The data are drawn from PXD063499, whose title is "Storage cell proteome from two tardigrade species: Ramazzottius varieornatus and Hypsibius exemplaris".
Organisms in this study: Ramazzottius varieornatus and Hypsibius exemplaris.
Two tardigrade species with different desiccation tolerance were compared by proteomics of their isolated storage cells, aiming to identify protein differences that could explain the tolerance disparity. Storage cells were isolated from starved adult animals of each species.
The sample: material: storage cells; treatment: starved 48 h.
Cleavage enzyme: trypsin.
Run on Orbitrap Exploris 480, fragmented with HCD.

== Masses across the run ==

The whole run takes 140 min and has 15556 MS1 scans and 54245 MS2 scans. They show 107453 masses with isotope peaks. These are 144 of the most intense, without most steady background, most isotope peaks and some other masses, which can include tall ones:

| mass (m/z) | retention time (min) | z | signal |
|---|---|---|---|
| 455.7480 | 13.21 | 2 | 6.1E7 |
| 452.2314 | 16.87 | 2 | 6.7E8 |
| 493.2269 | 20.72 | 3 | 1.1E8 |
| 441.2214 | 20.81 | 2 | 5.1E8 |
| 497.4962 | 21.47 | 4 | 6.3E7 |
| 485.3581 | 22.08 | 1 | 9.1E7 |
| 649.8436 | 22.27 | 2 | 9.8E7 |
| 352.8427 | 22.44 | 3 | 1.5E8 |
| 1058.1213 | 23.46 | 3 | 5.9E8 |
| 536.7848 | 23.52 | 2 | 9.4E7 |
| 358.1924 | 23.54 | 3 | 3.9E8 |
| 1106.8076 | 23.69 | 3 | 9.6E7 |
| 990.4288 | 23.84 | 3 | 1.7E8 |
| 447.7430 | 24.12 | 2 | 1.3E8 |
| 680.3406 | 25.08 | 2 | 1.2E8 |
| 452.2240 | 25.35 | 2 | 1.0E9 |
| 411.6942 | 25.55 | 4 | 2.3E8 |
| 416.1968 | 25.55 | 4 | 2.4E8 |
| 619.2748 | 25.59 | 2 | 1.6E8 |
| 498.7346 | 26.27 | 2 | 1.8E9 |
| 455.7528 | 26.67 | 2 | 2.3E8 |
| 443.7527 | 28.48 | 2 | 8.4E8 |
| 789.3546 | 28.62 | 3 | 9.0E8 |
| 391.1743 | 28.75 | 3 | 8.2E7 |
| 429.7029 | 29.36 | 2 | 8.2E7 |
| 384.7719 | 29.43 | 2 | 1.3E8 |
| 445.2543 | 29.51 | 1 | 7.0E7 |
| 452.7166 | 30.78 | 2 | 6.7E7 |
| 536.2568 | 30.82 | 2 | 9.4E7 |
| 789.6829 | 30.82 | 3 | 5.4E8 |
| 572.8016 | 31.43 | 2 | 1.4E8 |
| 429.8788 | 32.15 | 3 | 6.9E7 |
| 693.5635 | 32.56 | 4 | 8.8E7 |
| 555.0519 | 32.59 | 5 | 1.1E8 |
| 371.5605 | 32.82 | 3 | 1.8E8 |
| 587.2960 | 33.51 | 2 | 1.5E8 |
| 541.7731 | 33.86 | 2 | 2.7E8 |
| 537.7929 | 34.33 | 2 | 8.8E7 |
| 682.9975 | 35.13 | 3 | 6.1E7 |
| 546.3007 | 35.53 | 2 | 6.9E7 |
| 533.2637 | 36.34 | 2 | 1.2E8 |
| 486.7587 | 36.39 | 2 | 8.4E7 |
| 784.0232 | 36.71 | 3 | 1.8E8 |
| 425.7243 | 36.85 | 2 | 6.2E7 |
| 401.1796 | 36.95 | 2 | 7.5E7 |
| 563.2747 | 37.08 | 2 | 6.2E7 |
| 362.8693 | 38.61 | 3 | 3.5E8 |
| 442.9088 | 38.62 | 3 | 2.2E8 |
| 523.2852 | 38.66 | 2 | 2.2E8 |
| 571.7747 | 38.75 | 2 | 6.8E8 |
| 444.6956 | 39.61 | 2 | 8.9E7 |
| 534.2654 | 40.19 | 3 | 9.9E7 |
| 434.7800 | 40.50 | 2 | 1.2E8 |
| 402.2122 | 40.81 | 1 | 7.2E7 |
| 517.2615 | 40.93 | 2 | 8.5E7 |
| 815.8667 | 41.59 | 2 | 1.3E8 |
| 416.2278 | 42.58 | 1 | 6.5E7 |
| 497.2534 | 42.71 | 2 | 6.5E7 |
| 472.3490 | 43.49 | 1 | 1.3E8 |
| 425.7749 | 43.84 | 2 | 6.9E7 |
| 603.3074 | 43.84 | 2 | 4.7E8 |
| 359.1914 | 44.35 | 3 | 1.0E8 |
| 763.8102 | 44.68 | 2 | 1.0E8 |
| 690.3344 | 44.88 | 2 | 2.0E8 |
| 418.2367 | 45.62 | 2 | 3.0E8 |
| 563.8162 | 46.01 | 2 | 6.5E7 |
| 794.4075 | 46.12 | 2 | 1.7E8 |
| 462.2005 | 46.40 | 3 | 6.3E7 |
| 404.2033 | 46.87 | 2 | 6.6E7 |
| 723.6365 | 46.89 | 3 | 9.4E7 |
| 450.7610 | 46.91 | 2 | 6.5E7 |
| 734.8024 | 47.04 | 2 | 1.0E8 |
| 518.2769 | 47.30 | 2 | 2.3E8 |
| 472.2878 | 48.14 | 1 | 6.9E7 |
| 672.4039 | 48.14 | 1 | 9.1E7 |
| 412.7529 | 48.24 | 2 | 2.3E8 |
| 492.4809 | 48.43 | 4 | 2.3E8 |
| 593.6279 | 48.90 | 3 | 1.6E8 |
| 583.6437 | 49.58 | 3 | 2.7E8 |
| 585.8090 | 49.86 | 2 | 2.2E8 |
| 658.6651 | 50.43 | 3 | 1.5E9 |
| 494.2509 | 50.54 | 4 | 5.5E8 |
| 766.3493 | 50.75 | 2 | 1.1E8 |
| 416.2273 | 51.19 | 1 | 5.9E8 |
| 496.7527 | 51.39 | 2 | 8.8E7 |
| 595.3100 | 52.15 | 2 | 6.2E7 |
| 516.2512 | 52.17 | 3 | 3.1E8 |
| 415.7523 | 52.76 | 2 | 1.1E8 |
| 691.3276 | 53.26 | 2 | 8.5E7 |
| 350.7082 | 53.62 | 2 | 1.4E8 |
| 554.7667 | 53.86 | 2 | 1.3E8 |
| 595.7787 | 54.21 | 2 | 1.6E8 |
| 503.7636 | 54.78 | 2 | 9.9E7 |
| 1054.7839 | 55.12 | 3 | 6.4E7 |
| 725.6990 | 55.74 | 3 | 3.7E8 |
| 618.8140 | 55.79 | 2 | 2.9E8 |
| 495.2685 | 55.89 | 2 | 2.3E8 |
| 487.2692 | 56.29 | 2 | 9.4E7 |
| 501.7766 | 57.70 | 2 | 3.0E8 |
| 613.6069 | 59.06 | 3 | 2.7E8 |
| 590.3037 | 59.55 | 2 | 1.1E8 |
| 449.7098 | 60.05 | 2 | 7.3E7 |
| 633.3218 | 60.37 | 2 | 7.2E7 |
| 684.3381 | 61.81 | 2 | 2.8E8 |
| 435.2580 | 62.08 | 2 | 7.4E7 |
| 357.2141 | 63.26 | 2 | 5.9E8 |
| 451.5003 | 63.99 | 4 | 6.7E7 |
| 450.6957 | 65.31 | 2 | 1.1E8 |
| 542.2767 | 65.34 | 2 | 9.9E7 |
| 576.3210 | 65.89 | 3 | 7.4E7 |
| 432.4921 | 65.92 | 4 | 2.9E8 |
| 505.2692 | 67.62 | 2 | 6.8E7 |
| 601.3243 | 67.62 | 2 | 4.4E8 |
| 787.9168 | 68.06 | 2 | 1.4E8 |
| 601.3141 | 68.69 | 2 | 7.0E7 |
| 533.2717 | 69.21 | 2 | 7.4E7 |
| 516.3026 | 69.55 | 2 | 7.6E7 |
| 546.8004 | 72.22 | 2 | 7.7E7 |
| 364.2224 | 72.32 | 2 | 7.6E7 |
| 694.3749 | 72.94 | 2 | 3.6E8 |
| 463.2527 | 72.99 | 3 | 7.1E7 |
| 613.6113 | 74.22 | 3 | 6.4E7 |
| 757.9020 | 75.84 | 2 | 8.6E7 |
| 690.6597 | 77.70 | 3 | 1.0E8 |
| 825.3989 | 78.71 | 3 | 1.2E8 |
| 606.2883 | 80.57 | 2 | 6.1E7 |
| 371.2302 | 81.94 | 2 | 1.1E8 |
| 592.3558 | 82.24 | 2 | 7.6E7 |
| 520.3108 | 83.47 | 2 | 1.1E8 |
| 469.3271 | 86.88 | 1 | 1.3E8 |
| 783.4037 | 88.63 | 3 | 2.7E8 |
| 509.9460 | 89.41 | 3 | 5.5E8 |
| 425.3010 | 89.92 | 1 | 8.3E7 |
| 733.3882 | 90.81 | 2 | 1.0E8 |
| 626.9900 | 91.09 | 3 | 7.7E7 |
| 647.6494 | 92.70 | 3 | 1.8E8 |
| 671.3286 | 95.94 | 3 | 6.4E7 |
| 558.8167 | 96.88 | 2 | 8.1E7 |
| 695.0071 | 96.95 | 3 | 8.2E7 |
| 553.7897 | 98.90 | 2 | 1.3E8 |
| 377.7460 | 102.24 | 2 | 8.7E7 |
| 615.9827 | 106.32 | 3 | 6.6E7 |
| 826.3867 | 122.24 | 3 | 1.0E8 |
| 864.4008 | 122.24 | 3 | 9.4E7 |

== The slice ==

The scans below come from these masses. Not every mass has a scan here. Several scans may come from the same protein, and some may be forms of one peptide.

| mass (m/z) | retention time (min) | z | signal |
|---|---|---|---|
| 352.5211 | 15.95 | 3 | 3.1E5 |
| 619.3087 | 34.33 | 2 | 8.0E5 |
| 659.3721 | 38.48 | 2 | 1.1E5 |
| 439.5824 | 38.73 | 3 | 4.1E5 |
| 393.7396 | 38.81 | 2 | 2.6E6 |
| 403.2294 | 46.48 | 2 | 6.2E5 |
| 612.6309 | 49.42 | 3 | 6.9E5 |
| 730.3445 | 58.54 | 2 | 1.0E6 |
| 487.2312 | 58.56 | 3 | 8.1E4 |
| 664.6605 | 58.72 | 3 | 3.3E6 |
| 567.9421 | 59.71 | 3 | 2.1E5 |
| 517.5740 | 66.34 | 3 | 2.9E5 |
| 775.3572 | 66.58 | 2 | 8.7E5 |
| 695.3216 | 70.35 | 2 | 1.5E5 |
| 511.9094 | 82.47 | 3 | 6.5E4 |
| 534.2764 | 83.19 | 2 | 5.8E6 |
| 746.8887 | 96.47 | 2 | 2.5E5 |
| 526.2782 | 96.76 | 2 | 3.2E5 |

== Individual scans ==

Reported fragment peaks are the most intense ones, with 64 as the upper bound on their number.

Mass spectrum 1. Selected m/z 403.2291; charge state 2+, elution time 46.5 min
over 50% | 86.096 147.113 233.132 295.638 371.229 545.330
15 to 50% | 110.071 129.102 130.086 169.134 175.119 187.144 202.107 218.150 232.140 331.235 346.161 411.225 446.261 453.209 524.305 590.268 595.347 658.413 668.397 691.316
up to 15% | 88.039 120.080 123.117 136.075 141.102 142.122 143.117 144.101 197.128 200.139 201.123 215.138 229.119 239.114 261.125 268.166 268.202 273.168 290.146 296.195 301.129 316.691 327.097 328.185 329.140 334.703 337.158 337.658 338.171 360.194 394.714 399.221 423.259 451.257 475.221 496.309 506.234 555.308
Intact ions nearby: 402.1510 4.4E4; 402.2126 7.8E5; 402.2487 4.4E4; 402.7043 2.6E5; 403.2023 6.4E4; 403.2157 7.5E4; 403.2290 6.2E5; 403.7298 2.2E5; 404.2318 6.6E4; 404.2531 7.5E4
Candidate sequences:
1. M[Oxidation]LVDIAK 0.50
2. M[Oxidation]LVDLAK 0.50
The I/L forms fit the peaks equally well.
Protein: T-complex protein 1 subunit eta (RvY_09848-1, A0A1D1VCW8)
Fragment assignments for the leading candidate:
imm(L/I): 86.096
imm(D): 88.039
y1-H2O: 129.102
y1-NH3: 130.086
y1: 147.113
b2-CH4SO: 197.128
y2-H2O: 200.139
y2-NH3: 201.123
y2: 218.150
a2: 233.132
b2: 261.125
y5 2+: 273.168
b3-CH4SO: 296.195
LVD internal: 328.185
y3: 331.235
b3: 360.194
precursor-CH4SO 2+: 371.229
precursor-NH3 2+: 394.714
VDIA internal: 399.221
b4-CH4SO: 411.225
y4: 446.261
b4: 475.221
b5-CH4SO: 524.305
y5: 545.330
b6-CH4SO: 595.347
y6: 658.413

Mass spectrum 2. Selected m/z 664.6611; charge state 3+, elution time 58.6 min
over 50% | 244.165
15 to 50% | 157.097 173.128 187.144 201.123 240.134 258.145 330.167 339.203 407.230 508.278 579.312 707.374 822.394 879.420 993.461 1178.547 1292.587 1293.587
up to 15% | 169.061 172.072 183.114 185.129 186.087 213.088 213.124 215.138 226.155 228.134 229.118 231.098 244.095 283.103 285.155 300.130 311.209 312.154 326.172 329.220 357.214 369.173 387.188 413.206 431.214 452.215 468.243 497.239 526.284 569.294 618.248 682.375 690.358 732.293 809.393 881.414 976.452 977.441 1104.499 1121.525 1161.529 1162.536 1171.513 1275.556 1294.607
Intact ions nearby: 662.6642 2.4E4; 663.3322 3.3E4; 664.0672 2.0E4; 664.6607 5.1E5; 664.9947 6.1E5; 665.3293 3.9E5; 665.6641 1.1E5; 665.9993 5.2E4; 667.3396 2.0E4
Candidate sequences:
1. GVTVETINGQNGDQATYPK 0.99
Protein: peptidylprolyl isomerase (RvY_10685-1, A0A1D1VDL8)
Fragment assignments:
b2: 157.097
NG internal: 172.072
VT-CO internal: 173.128
VT-H2O internal: 183.114
GQ internal: 186.087
TI-CO internal: 187.144
VT internal: 201.123
ET-H2O internal: 213.088
TI internal: 215.138
y2-H2O: 226.155
IN internal: 228.134
VE internal: 229.118
ET internal: 231.098
b3-H2O: 240.134
DQ internal: 244.095
y2: 244.165
b3: 258.145
ING internal: 285.155
NGQ internal: 300.130
TVE-H2O internal: 312.154
a4: 329.220
TVE internal: 330.167
b4-H2O: 339.203
b4: 357.214
y3: 407.230
y8-H2O 2+: 431.214
b5-H2O: 468.243
y9 2+: 497.239
y4: 508.278
b6-H2O: 569.294
y5: 579.312
b7-H2O: 682.375
y6: 707.374
y7: 822.394
y8: 879.420
y9: 993.461
y10-NH3: 1104.499
y10: 1121.525
y11-NH3: 1161.529
y11: 1178.547
y12-NH3: 1275.556
y12: 1292.587
y12 iso1: 1293.587

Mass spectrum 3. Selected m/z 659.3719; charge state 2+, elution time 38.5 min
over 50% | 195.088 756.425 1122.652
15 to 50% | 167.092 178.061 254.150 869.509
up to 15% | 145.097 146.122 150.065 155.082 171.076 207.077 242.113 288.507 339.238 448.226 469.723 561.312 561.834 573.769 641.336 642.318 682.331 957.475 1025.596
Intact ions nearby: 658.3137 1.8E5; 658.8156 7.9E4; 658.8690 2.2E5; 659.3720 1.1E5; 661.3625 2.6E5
Candidate sequences:
1. GHPGVIPPNSTLK isolated at M+1 0.85
2. another sequence or form 0.15
Protein: peptidylprolyl isomerase (RvY_10685-1, A0A1D1VDL8)
Fragment assignments:
PG internal: 155.082
a2: 167.092
b2: 195.088
PGV internal: 254.150
b5: 448.226
b6: 561.312
y11 2+: 561.834
y7: 756.425
y8: 869.509
y10: 1025.596
y11: 1122.652

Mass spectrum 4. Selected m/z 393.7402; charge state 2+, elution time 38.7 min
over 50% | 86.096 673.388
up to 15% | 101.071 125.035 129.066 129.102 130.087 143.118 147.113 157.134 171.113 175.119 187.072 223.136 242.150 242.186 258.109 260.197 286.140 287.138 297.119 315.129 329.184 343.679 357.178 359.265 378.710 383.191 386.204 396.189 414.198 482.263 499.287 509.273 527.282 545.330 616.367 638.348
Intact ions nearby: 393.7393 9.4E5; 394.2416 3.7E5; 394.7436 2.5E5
Candidate sequences:
1. IGAGEVIK 0.99
Protein: peptidylprolyl isomerase (RvY_10685-1, A0A1D1VDL8)
Fragment assignments:
imm(L/I): 86.096
GA-CO internal: 101.071
GA internal: 129.066
y1-H2O: 129.102
y1-NH3: 130.087
a2: 143.118
y1: 147.113
b2: 171.113
GE internal: 187.072
b3: 242.150
y2-H2O: 242.186
AGE internal: 258.109
y2: 260.197
GEV internal: 286.140
GAGE internal: 315.129
AGEV internal: 357.178
y3: 359.265
a6: 499.287
b6-H2O: 509.273
b6: 527.282
y5: 545.330
y6: 616.367
y7: 673.388

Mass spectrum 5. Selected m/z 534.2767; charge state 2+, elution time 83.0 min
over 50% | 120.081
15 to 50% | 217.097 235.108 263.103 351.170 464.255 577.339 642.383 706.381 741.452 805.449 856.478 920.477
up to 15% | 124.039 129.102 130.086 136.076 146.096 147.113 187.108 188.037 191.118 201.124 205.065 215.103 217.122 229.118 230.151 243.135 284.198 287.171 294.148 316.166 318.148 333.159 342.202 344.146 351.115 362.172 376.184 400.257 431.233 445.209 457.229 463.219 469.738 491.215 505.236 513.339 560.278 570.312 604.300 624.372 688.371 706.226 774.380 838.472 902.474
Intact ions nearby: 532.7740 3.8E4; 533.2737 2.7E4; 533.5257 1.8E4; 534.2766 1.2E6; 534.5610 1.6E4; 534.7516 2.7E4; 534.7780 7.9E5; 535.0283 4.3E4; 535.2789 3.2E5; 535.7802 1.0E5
Candidate sequences:
1. FDVELLGM[Oxidation]K 0.99
Protein: peptidylprolyl isomerase (RvY_10685-1, A0A1D1VDL8)
Fragment assignments:
imm(F): 120.081
y1-H2O: 129.102
y1-NH3: 130.086
y1: 147.113
DV-CO internal: 187.108
VE-CO internal: 201.124
GM[Oxidation] internal: 205.065
DV internal: 215.103
VE internal: 229.118
y2-CH4SO: 230.151
a2: 235.108
EL internal: 243.135
b2: 263.103
LLG internal: 284.198
y3-CH4SO: 287.171
y2: 294.148
LGM[Oxidation] internal: 318.148
y3-H2O: 333.159
VEL internal: 342.202
DVE internal: 344.146
y3: 351.170
b3: 362.172
y4-CH4SO: 400.257
LLGM[Oxidation] internal: 431.233
DVEL internal: 457.229
a4: 463.219
y4: 464.255
b4: 491.215
y5-CH4SO: 513.339
y5: 577.339
b5: 604.300
y6-CH4SO: 642.383
y6-H2O: 688.371
y6: 706.381
y7-CH4SO: 741.452
y7: 805.449
y8-CH4SO: 856.478
y8-H2O: 902.474
y8: 920.477

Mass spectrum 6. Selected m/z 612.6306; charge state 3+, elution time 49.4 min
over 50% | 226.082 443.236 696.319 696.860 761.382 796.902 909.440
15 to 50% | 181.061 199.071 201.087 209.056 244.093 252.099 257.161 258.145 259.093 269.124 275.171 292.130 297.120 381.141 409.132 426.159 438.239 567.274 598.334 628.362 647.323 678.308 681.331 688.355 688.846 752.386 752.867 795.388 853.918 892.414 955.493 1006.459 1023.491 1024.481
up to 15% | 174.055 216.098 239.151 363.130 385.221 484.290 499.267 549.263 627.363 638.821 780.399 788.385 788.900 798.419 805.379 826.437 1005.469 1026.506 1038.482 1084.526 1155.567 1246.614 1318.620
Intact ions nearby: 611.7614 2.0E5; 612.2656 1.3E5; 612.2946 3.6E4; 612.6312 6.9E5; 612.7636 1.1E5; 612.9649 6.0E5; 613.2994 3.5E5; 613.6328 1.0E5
Candidate sequences:
1. ENAEVRVENVEEYQK 0.99
Protein: T-complex protein 1 subunit eta (RvY_09848-1, A0A1D1VCW8)
Fragment assignments:
AE internal: 201.087
a2: 216.098
b2-H2O: 226.082
b2: 244.093
y2-H2O: 257.161
y2-NH3: 258.145
EE internal: 259.093
y2: 275.171
YQ internal: 292.130
b3-H2O: 297.120
EVR internal: 385.221
b4-H2O: 426.159
y3: 438.239
EVRV internal: 484.290
y4-H2O: 549.263
y4: 567.274
y10-NH3 2+: 638.821
y10 2+: 647.323
y5-H2O: 678.308
b6-H2O: 681.331
y11-NH3 2+: 688.355
y5: 696.319
y11 2+: 696.860
y12-H2O 2+: 752.386
y12-NH3 2+: 752.867
y12 2+: 761.382
b7-H2O: 780.399
y13-NH3 2+: 788.385
y6: 795.388
y13 2+: 796.902
b7: 798.419
y14 2+: 853.918
y7-NH3: 892.414
y7: 909.440
b9-H2O: 1023.491
b9-NH3: 1024.481
y8: 1038.482

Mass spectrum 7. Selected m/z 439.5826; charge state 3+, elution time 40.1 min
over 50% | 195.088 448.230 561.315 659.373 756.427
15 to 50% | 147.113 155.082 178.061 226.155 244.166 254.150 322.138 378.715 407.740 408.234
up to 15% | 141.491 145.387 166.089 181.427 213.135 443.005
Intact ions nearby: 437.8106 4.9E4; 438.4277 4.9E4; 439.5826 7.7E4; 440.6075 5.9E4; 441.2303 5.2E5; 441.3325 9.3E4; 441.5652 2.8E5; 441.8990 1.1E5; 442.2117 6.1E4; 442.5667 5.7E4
Candidate sequences:
1. GHPGVIPPNSTLK 0.90
Protein: peptidylprolyl isomerase (RvY_10685-1, A0A1D1VDL8)
Fragment assignments:
y1: 147.113
PG internal: 155.082
b2: 195.088
PGV internal: 254.150
y7 2+: 378.715
b5: 448.230
b6: 561.315
y6: 659.373
y7: 756.427

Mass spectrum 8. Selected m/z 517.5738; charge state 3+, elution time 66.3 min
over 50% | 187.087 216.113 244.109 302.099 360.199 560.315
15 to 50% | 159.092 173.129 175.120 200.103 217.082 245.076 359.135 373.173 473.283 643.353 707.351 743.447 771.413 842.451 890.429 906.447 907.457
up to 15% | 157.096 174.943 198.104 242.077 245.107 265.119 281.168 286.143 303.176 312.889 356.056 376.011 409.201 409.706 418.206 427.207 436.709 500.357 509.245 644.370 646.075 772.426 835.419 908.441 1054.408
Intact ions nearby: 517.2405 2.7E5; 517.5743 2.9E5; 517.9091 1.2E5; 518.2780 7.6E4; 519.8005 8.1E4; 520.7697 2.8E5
Candidate sequences:
1. GWDEGVAQM[Oxidation]SLGQR isolated at M+1 0.99
Protein: peptidylprolyl isomerase (RvY_10685-1, A0A1D1VDL8)
Fragment assignments:
GV internal: 157.096
imm(W): 159.092
y1: 175.120
AQ internal: 200.103
a2: 216.113
DE-CO internal: 217.082
b2: 244.109
DE internal: 245.076
DEG internal: 302.099
y2: 303.176
b3: 359.135
y3: 360.199
y7-H2O 2+: 409.201
y7-H2O 2+ iso1: 409.706
y7 2+: 418.206
y4: 473.283
y5: 560.315
y6-CH4SO: 643.353
y6: 707.351
y7-CH4SO: 771.413
y7: 835.419
y8-CH4SO: 842.451
y8: 906.447
y8 iso1: 907.457

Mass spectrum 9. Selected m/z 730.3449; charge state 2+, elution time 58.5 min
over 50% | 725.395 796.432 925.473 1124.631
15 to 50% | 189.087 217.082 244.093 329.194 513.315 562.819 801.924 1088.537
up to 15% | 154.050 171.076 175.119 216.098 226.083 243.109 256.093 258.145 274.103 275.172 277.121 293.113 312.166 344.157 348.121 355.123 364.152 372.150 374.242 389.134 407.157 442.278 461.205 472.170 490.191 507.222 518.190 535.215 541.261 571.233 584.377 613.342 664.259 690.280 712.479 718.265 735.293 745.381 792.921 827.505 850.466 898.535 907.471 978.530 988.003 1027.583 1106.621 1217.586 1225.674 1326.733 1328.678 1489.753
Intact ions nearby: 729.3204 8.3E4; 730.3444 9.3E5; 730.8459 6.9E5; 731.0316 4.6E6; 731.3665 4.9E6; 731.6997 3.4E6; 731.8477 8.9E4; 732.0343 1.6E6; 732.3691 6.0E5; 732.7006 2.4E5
Candidate sequences:
1. GANEYEAPDALPGR 0.99
Protein: T-complex protein 1 subunit eta (RvY_09848-1, A0A1D1VCW8)
Fragment assignments:
y1: 175.119
NE-CO internal: 216.098
b3-NH3: 226.083
b3: 243.109
NE internal: 244.093
EY internal: 293.113
y3-NH3: 312.166
y3: 329.194
a4: 344.157
b4-NH3: 355.123
YEA internal: 364.152
b4: 372.150
NEY internal: 407.157
y4: 442.278
YEAP internal: 461.205
a5: 507.222
y5: 513.315
b5-NH3: 518.190
b5: 535.215
b6: 664.259
b7-NH3: 718.265
y7: 725.395
b7: 735.293
y8: 796.432
y9-H2O: 907.471
y9: 925.473
y10: 1088.537
y11: 1217.586

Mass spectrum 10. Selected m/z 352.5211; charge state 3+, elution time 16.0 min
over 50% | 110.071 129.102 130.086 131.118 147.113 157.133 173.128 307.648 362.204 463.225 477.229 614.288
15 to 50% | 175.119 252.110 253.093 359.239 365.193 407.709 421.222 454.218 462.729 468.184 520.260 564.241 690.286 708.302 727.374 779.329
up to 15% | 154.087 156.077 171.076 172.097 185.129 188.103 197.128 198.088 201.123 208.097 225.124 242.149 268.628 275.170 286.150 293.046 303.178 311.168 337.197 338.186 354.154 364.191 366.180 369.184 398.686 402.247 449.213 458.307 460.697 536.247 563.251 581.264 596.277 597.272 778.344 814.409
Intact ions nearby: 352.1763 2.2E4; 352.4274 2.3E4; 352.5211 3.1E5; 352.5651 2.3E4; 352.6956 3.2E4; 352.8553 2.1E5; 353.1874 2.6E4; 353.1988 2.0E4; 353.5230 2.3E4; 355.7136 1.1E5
Candidate sequences:
1. LQSIHDSGAK 0.99
Protein: T-complex protein 1 subunit eta (RvY_09848-1, A0A1D1VCW8)
Fragment assignments:
imm(H): 110.071
y1-H2O: 129.102
y1-NH3: 130.086
y1: 147.113
y2-NH3: 201.123
b2-NH3: 225.124
b2: 242.149
HD internal: 253.093
y3: 275.170
y6 2+: 307.648
b3-H2O: 311.168
y4: 362.204
y7 2+: 364.191
IHD internal: 366.180
y8 2+: 407.709
y9-H2O 2+: 462.729
y9-NH3 2+: 463.225
y5: 477.229
y6-H2O: 596.277
y6-NH3: 597.272
y6: 614.288
y7: 727.374
y8: 814.409

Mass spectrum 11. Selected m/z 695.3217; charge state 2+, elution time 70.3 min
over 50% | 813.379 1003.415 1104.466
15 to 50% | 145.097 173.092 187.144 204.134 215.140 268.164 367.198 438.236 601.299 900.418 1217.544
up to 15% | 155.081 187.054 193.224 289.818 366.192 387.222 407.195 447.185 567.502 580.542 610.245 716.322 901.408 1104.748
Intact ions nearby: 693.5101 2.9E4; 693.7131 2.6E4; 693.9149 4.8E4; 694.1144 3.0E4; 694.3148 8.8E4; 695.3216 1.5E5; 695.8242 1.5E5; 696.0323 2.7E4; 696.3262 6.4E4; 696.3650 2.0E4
Candidate sequences:
1. ATLTCSPDYAYGK 0.99
Protein: peptidylprolyl isomerase (RvY_10685-1, A0A1D1VDL8)
Fragment assignments:
a2: 145.097
b2-H2O: 155.081
b2: 173.092
TL-CO internal: 187.144
y2: 204.134
TL internal: 215.140
b3-H2O: 268.164
y3: 367.198
b4: 387.222
y7 2+: 407.195
y4: 438.236
PDYA internal: 447.185
y5: 601.299
y6: 716.322
y7: 813.379
y8: 900.418
y9: 1003.415
y10: 1104.466
y11: 1217.544

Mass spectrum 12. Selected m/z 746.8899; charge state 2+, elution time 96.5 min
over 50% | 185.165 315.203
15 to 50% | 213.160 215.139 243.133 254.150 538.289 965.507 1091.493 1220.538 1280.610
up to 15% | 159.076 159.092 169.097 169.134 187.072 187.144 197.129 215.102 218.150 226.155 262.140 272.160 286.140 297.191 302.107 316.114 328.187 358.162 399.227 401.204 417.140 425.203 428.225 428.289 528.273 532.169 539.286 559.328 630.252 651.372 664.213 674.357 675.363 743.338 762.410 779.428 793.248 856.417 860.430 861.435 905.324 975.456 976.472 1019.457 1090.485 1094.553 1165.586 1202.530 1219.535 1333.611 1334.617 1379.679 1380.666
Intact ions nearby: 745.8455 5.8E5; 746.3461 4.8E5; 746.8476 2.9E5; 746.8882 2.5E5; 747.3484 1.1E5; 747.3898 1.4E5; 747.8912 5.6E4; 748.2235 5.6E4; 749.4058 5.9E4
Candidate sequences:
1. IVDAEWQILYDK 0.99
Protein: T-complex protein 1 subunit eta (RvY_09848-1, A0A1D1VCW8)
Fragment assignments:
imm(W): 159.092
a2: 185.165
b2: 213.160
y2: 262.140
VDA internal: 286.140
DAE internal: 316.114
b3: 328.187
b4: 399.227
y3: 425.203
b5: 528.273
y4: 538.289
y5: 651.372
y6-NH3: 762.410
y6: 779.428
y7: 965.507
y8: 1094.553
y9: 1165.586
y10: 1280.610
y11: 1379.679
Looks chimeric with: GTLEDDWDMLPAK (2+, m/z 745.85): b2 159.076, y2 218.150, b3 272.160, y3 315.203, b4 401.204, y4 428.289, y5 559.328, y6 674.357, y7 860.430, y8 975.456, y9 1090.485, y10 1219.535

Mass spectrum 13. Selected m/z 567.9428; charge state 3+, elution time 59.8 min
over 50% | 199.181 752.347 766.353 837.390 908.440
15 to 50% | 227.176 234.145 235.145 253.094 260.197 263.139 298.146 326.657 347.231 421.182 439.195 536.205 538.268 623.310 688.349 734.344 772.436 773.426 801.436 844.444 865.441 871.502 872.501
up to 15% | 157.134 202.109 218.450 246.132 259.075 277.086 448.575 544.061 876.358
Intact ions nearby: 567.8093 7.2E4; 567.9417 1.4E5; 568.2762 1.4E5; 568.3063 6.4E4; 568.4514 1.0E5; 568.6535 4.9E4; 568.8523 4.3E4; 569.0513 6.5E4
Candidate sequences:
1. HDSVVGGGGAIEM[Oxidation]ELSK 0.99
Protein: T-complex protein 1 subunit eta (RvY_09848-1, A0A1D1VCW8)
Fragment assignments:
y2: 234.145
b2: 253.094
EM[Oxidation]-H2O internal: 259.075
EM[Oxidation] internal: 277.086
b6 2+: 298.146
b7 2+: 326.657
y3: 347.231
b4-H2O: 421.182
b4: 439.195
b5: 538.268
y5: 623.310
y6-CH4SO: 688.349
y6-H2O: 734.344
y6: 752.347
b9: 766.353
y7-CH4SO: 801.436
b10: 837.390
y7: 865.441

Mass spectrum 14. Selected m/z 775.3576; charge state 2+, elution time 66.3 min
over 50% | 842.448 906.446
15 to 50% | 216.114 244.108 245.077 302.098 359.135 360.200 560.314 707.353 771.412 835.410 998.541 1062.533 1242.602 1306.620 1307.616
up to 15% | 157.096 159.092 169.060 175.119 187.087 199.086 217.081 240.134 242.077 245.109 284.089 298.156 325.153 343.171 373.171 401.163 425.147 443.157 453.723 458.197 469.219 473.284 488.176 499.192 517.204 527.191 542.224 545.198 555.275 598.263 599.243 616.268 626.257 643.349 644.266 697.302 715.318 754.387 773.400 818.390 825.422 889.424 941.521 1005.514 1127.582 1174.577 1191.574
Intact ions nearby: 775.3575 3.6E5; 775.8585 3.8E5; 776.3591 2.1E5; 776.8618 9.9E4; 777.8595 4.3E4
Candidate sequences:
1. GWDEGVAQM[Oxidation]SLGQR 0.99
Protein: peptidylprolyl isomerase (RvY_10685-1, A0A1D1VDL8)
Fragment assignments:
GV internal: 157.096
imm(W): 159.092
y1: 175.119
a2: 216.114
DE-CO internal: 217.081
b2: 244.108
DE internal: 245.077
DEG-H2O internal: 284.089
DEG internal: 302.098
y3-NH3: 343.171
b3: 359.135
y3: 360.200
DEGV internal: 401.163
y8 2+: 453.723
y4: 473.284
b4: 488.176
a5: 517.204
b5-H2O: 527.191
b5: 545.198
y5: 560.314
a6: 616.268
b6-H2O: 626.257
y6-CH4SO: 643.349
b6: 644.266
b7-H2O: 697.302
y6: 707.353
y7-CH4SO: 771.412
y7-NH3: 818.390
y7: 835.410
y8-CH4SO: 842.448
y8-NH3: 889.424
y8: 906.446
y9-CH4SO: 941.521
y10-CH4SO: 998.541
y9: 1005.514
y10: 1062.533
y11-CH4SO: 1127.582
y11: 1191.574
y12-CH4SO: 1242.602
y12: 1306.620
y12 iso1: 1307.616

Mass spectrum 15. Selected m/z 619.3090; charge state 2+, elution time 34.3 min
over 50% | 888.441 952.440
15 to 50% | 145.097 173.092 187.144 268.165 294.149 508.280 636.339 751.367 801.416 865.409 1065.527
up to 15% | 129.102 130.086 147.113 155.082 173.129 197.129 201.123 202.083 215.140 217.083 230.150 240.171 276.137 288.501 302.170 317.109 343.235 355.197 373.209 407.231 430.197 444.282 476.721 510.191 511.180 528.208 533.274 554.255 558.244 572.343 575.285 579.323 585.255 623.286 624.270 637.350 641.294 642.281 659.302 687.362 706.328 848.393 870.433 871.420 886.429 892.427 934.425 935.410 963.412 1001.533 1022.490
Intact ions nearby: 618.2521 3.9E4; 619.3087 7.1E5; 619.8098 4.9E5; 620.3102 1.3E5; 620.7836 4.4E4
Candidate sequences:
1. ATISNDGATIM[Oxidation]K 0.99
Protein: T-complex protein 1 subunit eta (RvY_09848-1, A0A1D1VCW8)
Fragment assignments:
y1-H2O: 129.102
y1-NH3: 130.086
a2: 145.097
y1: 147.113
b2-H2O: 155.082
b2: 173.092
IS-CO internal: 173.129
TI-CO internal: 187.144
TI-H2O internal: 197.129
IS internal: 201.123
SN internal: 202.083
TI internal: 215.140
y2-CH4SO: 230.150
b3-H2O: 268.165
y2-H2O: 276.137
y2: 294.149
TIS internal: 302.170
SND internal: 317.109
y3-CH4SO: 343.235
b4-H2O: 355.197
b4: 373.209
y3: 407.231
ISND internal: 430.197
y4-CH4SO: 444.282
y9 2+: 476.721
y4: 508.280
y6-CH4SO: 572.343
y5: 579.323
b6-NH3: 585.255
y6: 636.339
b7-H2O: 641.294
b7: 659.302
y7: 751.367
y8-CH4SO: 801.416
y8: 865.409
y9-CH4SO: 888.441
y9-H2O: 934.425
y9-NH3: 935.410
y9: 952.440
y10-CH4SO: 1001.533
y10: 1065.527

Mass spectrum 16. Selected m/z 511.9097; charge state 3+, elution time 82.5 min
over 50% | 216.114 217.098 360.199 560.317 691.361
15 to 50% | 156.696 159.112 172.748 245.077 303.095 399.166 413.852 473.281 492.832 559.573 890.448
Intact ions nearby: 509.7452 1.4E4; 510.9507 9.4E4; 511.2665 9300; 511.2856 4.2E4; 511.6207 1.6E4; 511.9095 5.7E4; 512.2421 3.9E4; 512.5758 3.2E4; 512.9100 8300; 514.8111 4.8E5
Against scan 14, the neutral mass is about 15.99 Da lighter. Shared peaks include that scan's y3, y4 and y5. Shifted by that mass: scan 14's y6 to 691.361, y8 to 890.448.
Candidate sequences:
1. GWDEGVAQMSLGQR 0.90
Protein: peptidylprolyl isomerase (RvY_10685-1, A0A1D1VDL8)
Fragment assignments:
a2: 216.114
DE internal: 245.077
y3: 360.199
y4: 473.281
y5: 560.317
y6: 691.361
y8: 890.448

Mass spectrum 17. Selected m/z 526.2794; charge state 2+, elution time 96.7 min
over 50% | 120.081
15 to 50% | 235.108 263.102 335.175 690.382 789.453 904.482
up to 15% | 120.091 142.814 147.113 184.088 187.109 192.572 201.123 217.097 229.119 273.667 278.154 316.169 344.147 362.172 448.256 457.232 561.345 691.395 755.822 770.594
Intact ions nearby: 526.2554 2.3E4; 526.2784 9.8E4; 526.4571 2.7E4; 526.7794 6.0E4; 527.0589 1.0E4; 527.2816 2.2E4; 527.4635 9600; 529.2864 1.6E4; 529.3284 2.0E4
Relative to scan 5, this peptide measures about 15.99 Da lighter. Shared peaks include scan 5's b2, b3 and y1. Shifted by that mass: scan 5's y2 to 278.154, y3 to 335.175, y4 to 448.256, y5 to 561.345, y6 to 690.382.
Candidate sequences:
1. FDVELLGMK 0.99
Protein: peptidylprolyl isomerase (RvY_10685-1, A0A1D1VDL8)
Fragment assignments:
imm(F): 120.081
y1: 147.113
VE-CO internal: 201.123
VE internal: 229.119
a2: 235.108
b2: 263.102
y2: 278.154
y3: 335.175
DVE internal: 344.147
b3: 362.172
y4: 448.256
DVEL internal: 457.232
y5: 561.345
y6: 690.382
y7: 789.453
y8: 904.482

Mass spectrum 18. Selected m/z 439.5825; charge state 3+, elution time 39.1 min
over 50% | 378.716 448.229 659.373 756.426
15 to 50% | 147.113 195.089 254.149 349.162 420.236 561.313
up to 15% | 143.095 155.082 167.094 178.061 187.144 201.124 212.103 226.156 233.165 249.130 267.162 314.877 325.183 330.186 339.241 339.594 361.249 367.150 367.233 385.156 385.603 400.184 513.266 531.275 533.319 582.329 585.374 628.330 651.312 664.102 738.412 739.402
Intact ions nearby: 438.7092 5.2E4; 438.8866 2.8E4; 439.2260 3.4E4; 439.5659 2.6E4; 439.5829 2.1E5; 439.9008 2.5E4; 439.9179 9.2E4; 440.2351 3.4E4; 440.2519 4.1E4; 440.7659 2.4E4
Same precursor as scan 7. Shared peaks include that scan's b2, b5, b6, y1, y6, y7 and y7 2+.
Candidate sequences:
1. GHPGVIPPNSTLK 0.99
Protein: peptidylprolyl isomerase (RvY_10685-1, A0A1D1VDL8)
Fragment assignments:
y1: 147.113
PG internal: 155.082
a2: 167.094
b2: 195.089
PN internal: 212.103
PGV internal: 254.149
y6 2+: 330.186
b4: 349.162
y3: 361.249
PGVI internal: 367.233
y7 2+: 378.716
PNST internal: 400.184
a5: 420.236
b5: 448.229
PNSTL internal: 513.266
a6: 533.319
b6: 561.313
y6: 659.373
y7-H2O: 738.412
y7-NH3: 739.402
y7: 756.426

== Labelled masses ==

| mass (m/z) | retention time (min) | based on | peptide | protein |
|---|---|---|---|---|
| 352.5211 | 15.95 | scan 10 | LQSIHDSGAK | T-complex protein 1 subunit eta (A0A1D1VCW8) |
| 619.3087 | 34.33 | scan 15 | ATISNDGATIM[Oxidation]K | T-complex protein 1 subunit eta (A0A1D1VCW8) |
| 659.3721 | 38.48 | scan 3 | GHPGVIPPNSTLK isolated at M+1 | peptidylprolyl isomerase (A0A1D1VDL8) |
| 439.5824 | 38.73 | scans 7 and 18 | GHPGVIPPNSTLK | peptidylprolyl isomerase (A0A1D1VDL8) |
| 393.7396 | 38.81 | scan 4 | IGAGEVIK | peptidylprolyl isomerase (A0A1D1VDL8) |
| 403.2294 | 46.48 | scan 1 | M[Oxidation]LVDIAK (I or L uncertain) | T-complex protein 1 subunit eta (A0A1D1VCW8) |
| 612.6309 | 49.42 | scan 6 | ENAEVRVENVEEYQK | T-complex protein 1 subunit eta (A0A1D1VCW8) |
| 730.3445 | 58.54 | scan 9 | GANEYEAPDALPGR | T-complex protein 1 subunit eta (A0A1D1VCW8) |
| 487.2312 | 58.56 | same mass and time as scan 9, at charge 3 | GANEYEAPDALPGR | T-complex protein 1 subunit eta (A0A1D1VCW8) |
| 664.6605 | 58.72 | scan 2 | GVTVETINGQNGDQATYPK | peptidylprolyl isomerase (A0A1D1VDL8) |
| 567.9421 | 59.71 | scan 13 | HDSVVGGGGAIEM[Oxidation]ELSK | T-complex protein 1 subunit eta (A0A1D1VCW8) |
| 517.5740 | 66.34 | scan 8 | GWDEGVAQM[Oxidation]SLGQR isolated at M+1 | peptidylprolyl isomerase (A0A1D1VDL8) |
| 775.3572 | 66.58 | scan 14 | GWDEGVAQM[Oxidation]SLGQR | peptidylprolyl isomerase (A0A1D1VDL8) |
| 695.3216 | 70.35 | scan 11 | ATLTCSPDYAYGK | peptidylprolyl isomerase (A0A1D1VDL8) |
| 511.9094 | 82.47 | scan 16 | GWDEGVAQMSLGQR | peptidylprolyl isomerase (A0A1D1VDL8) |
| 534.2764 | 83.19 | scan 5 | FDVELLGM[Oxidation]K | peptidylprolyl isomerase (A0A1D1VDL8) |
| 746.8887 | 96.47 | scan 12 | IVDAEWQILYDK | T-complex protein 1 subunit eta (A0A1D1VCW8) |
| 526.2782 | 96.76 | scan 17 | FDVELLGMK | peptidylprolyl isomerase (A0A1D1VDL8) |

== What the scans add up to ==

- Scans 1, 6, 9, 10, 12, 13 and 15: 7 peptides of T-complex protein 1 subunit eta (RvY_09848-1, A0A1D1VCW8). These scans cover residues 57-68, 79-85, 252-288, 403-419 and 526-539 of its 546 residues.
- Scans 2, 3, 4, 5, 7, 8, 11, 14, 16, 17 and 18: 6 peptides of peptidylprolyl isomerase (RvY_10685-1, A0A1D1VDL8). These scans cover residues 31-49, 82-116 and 118-139 of its 139 residues.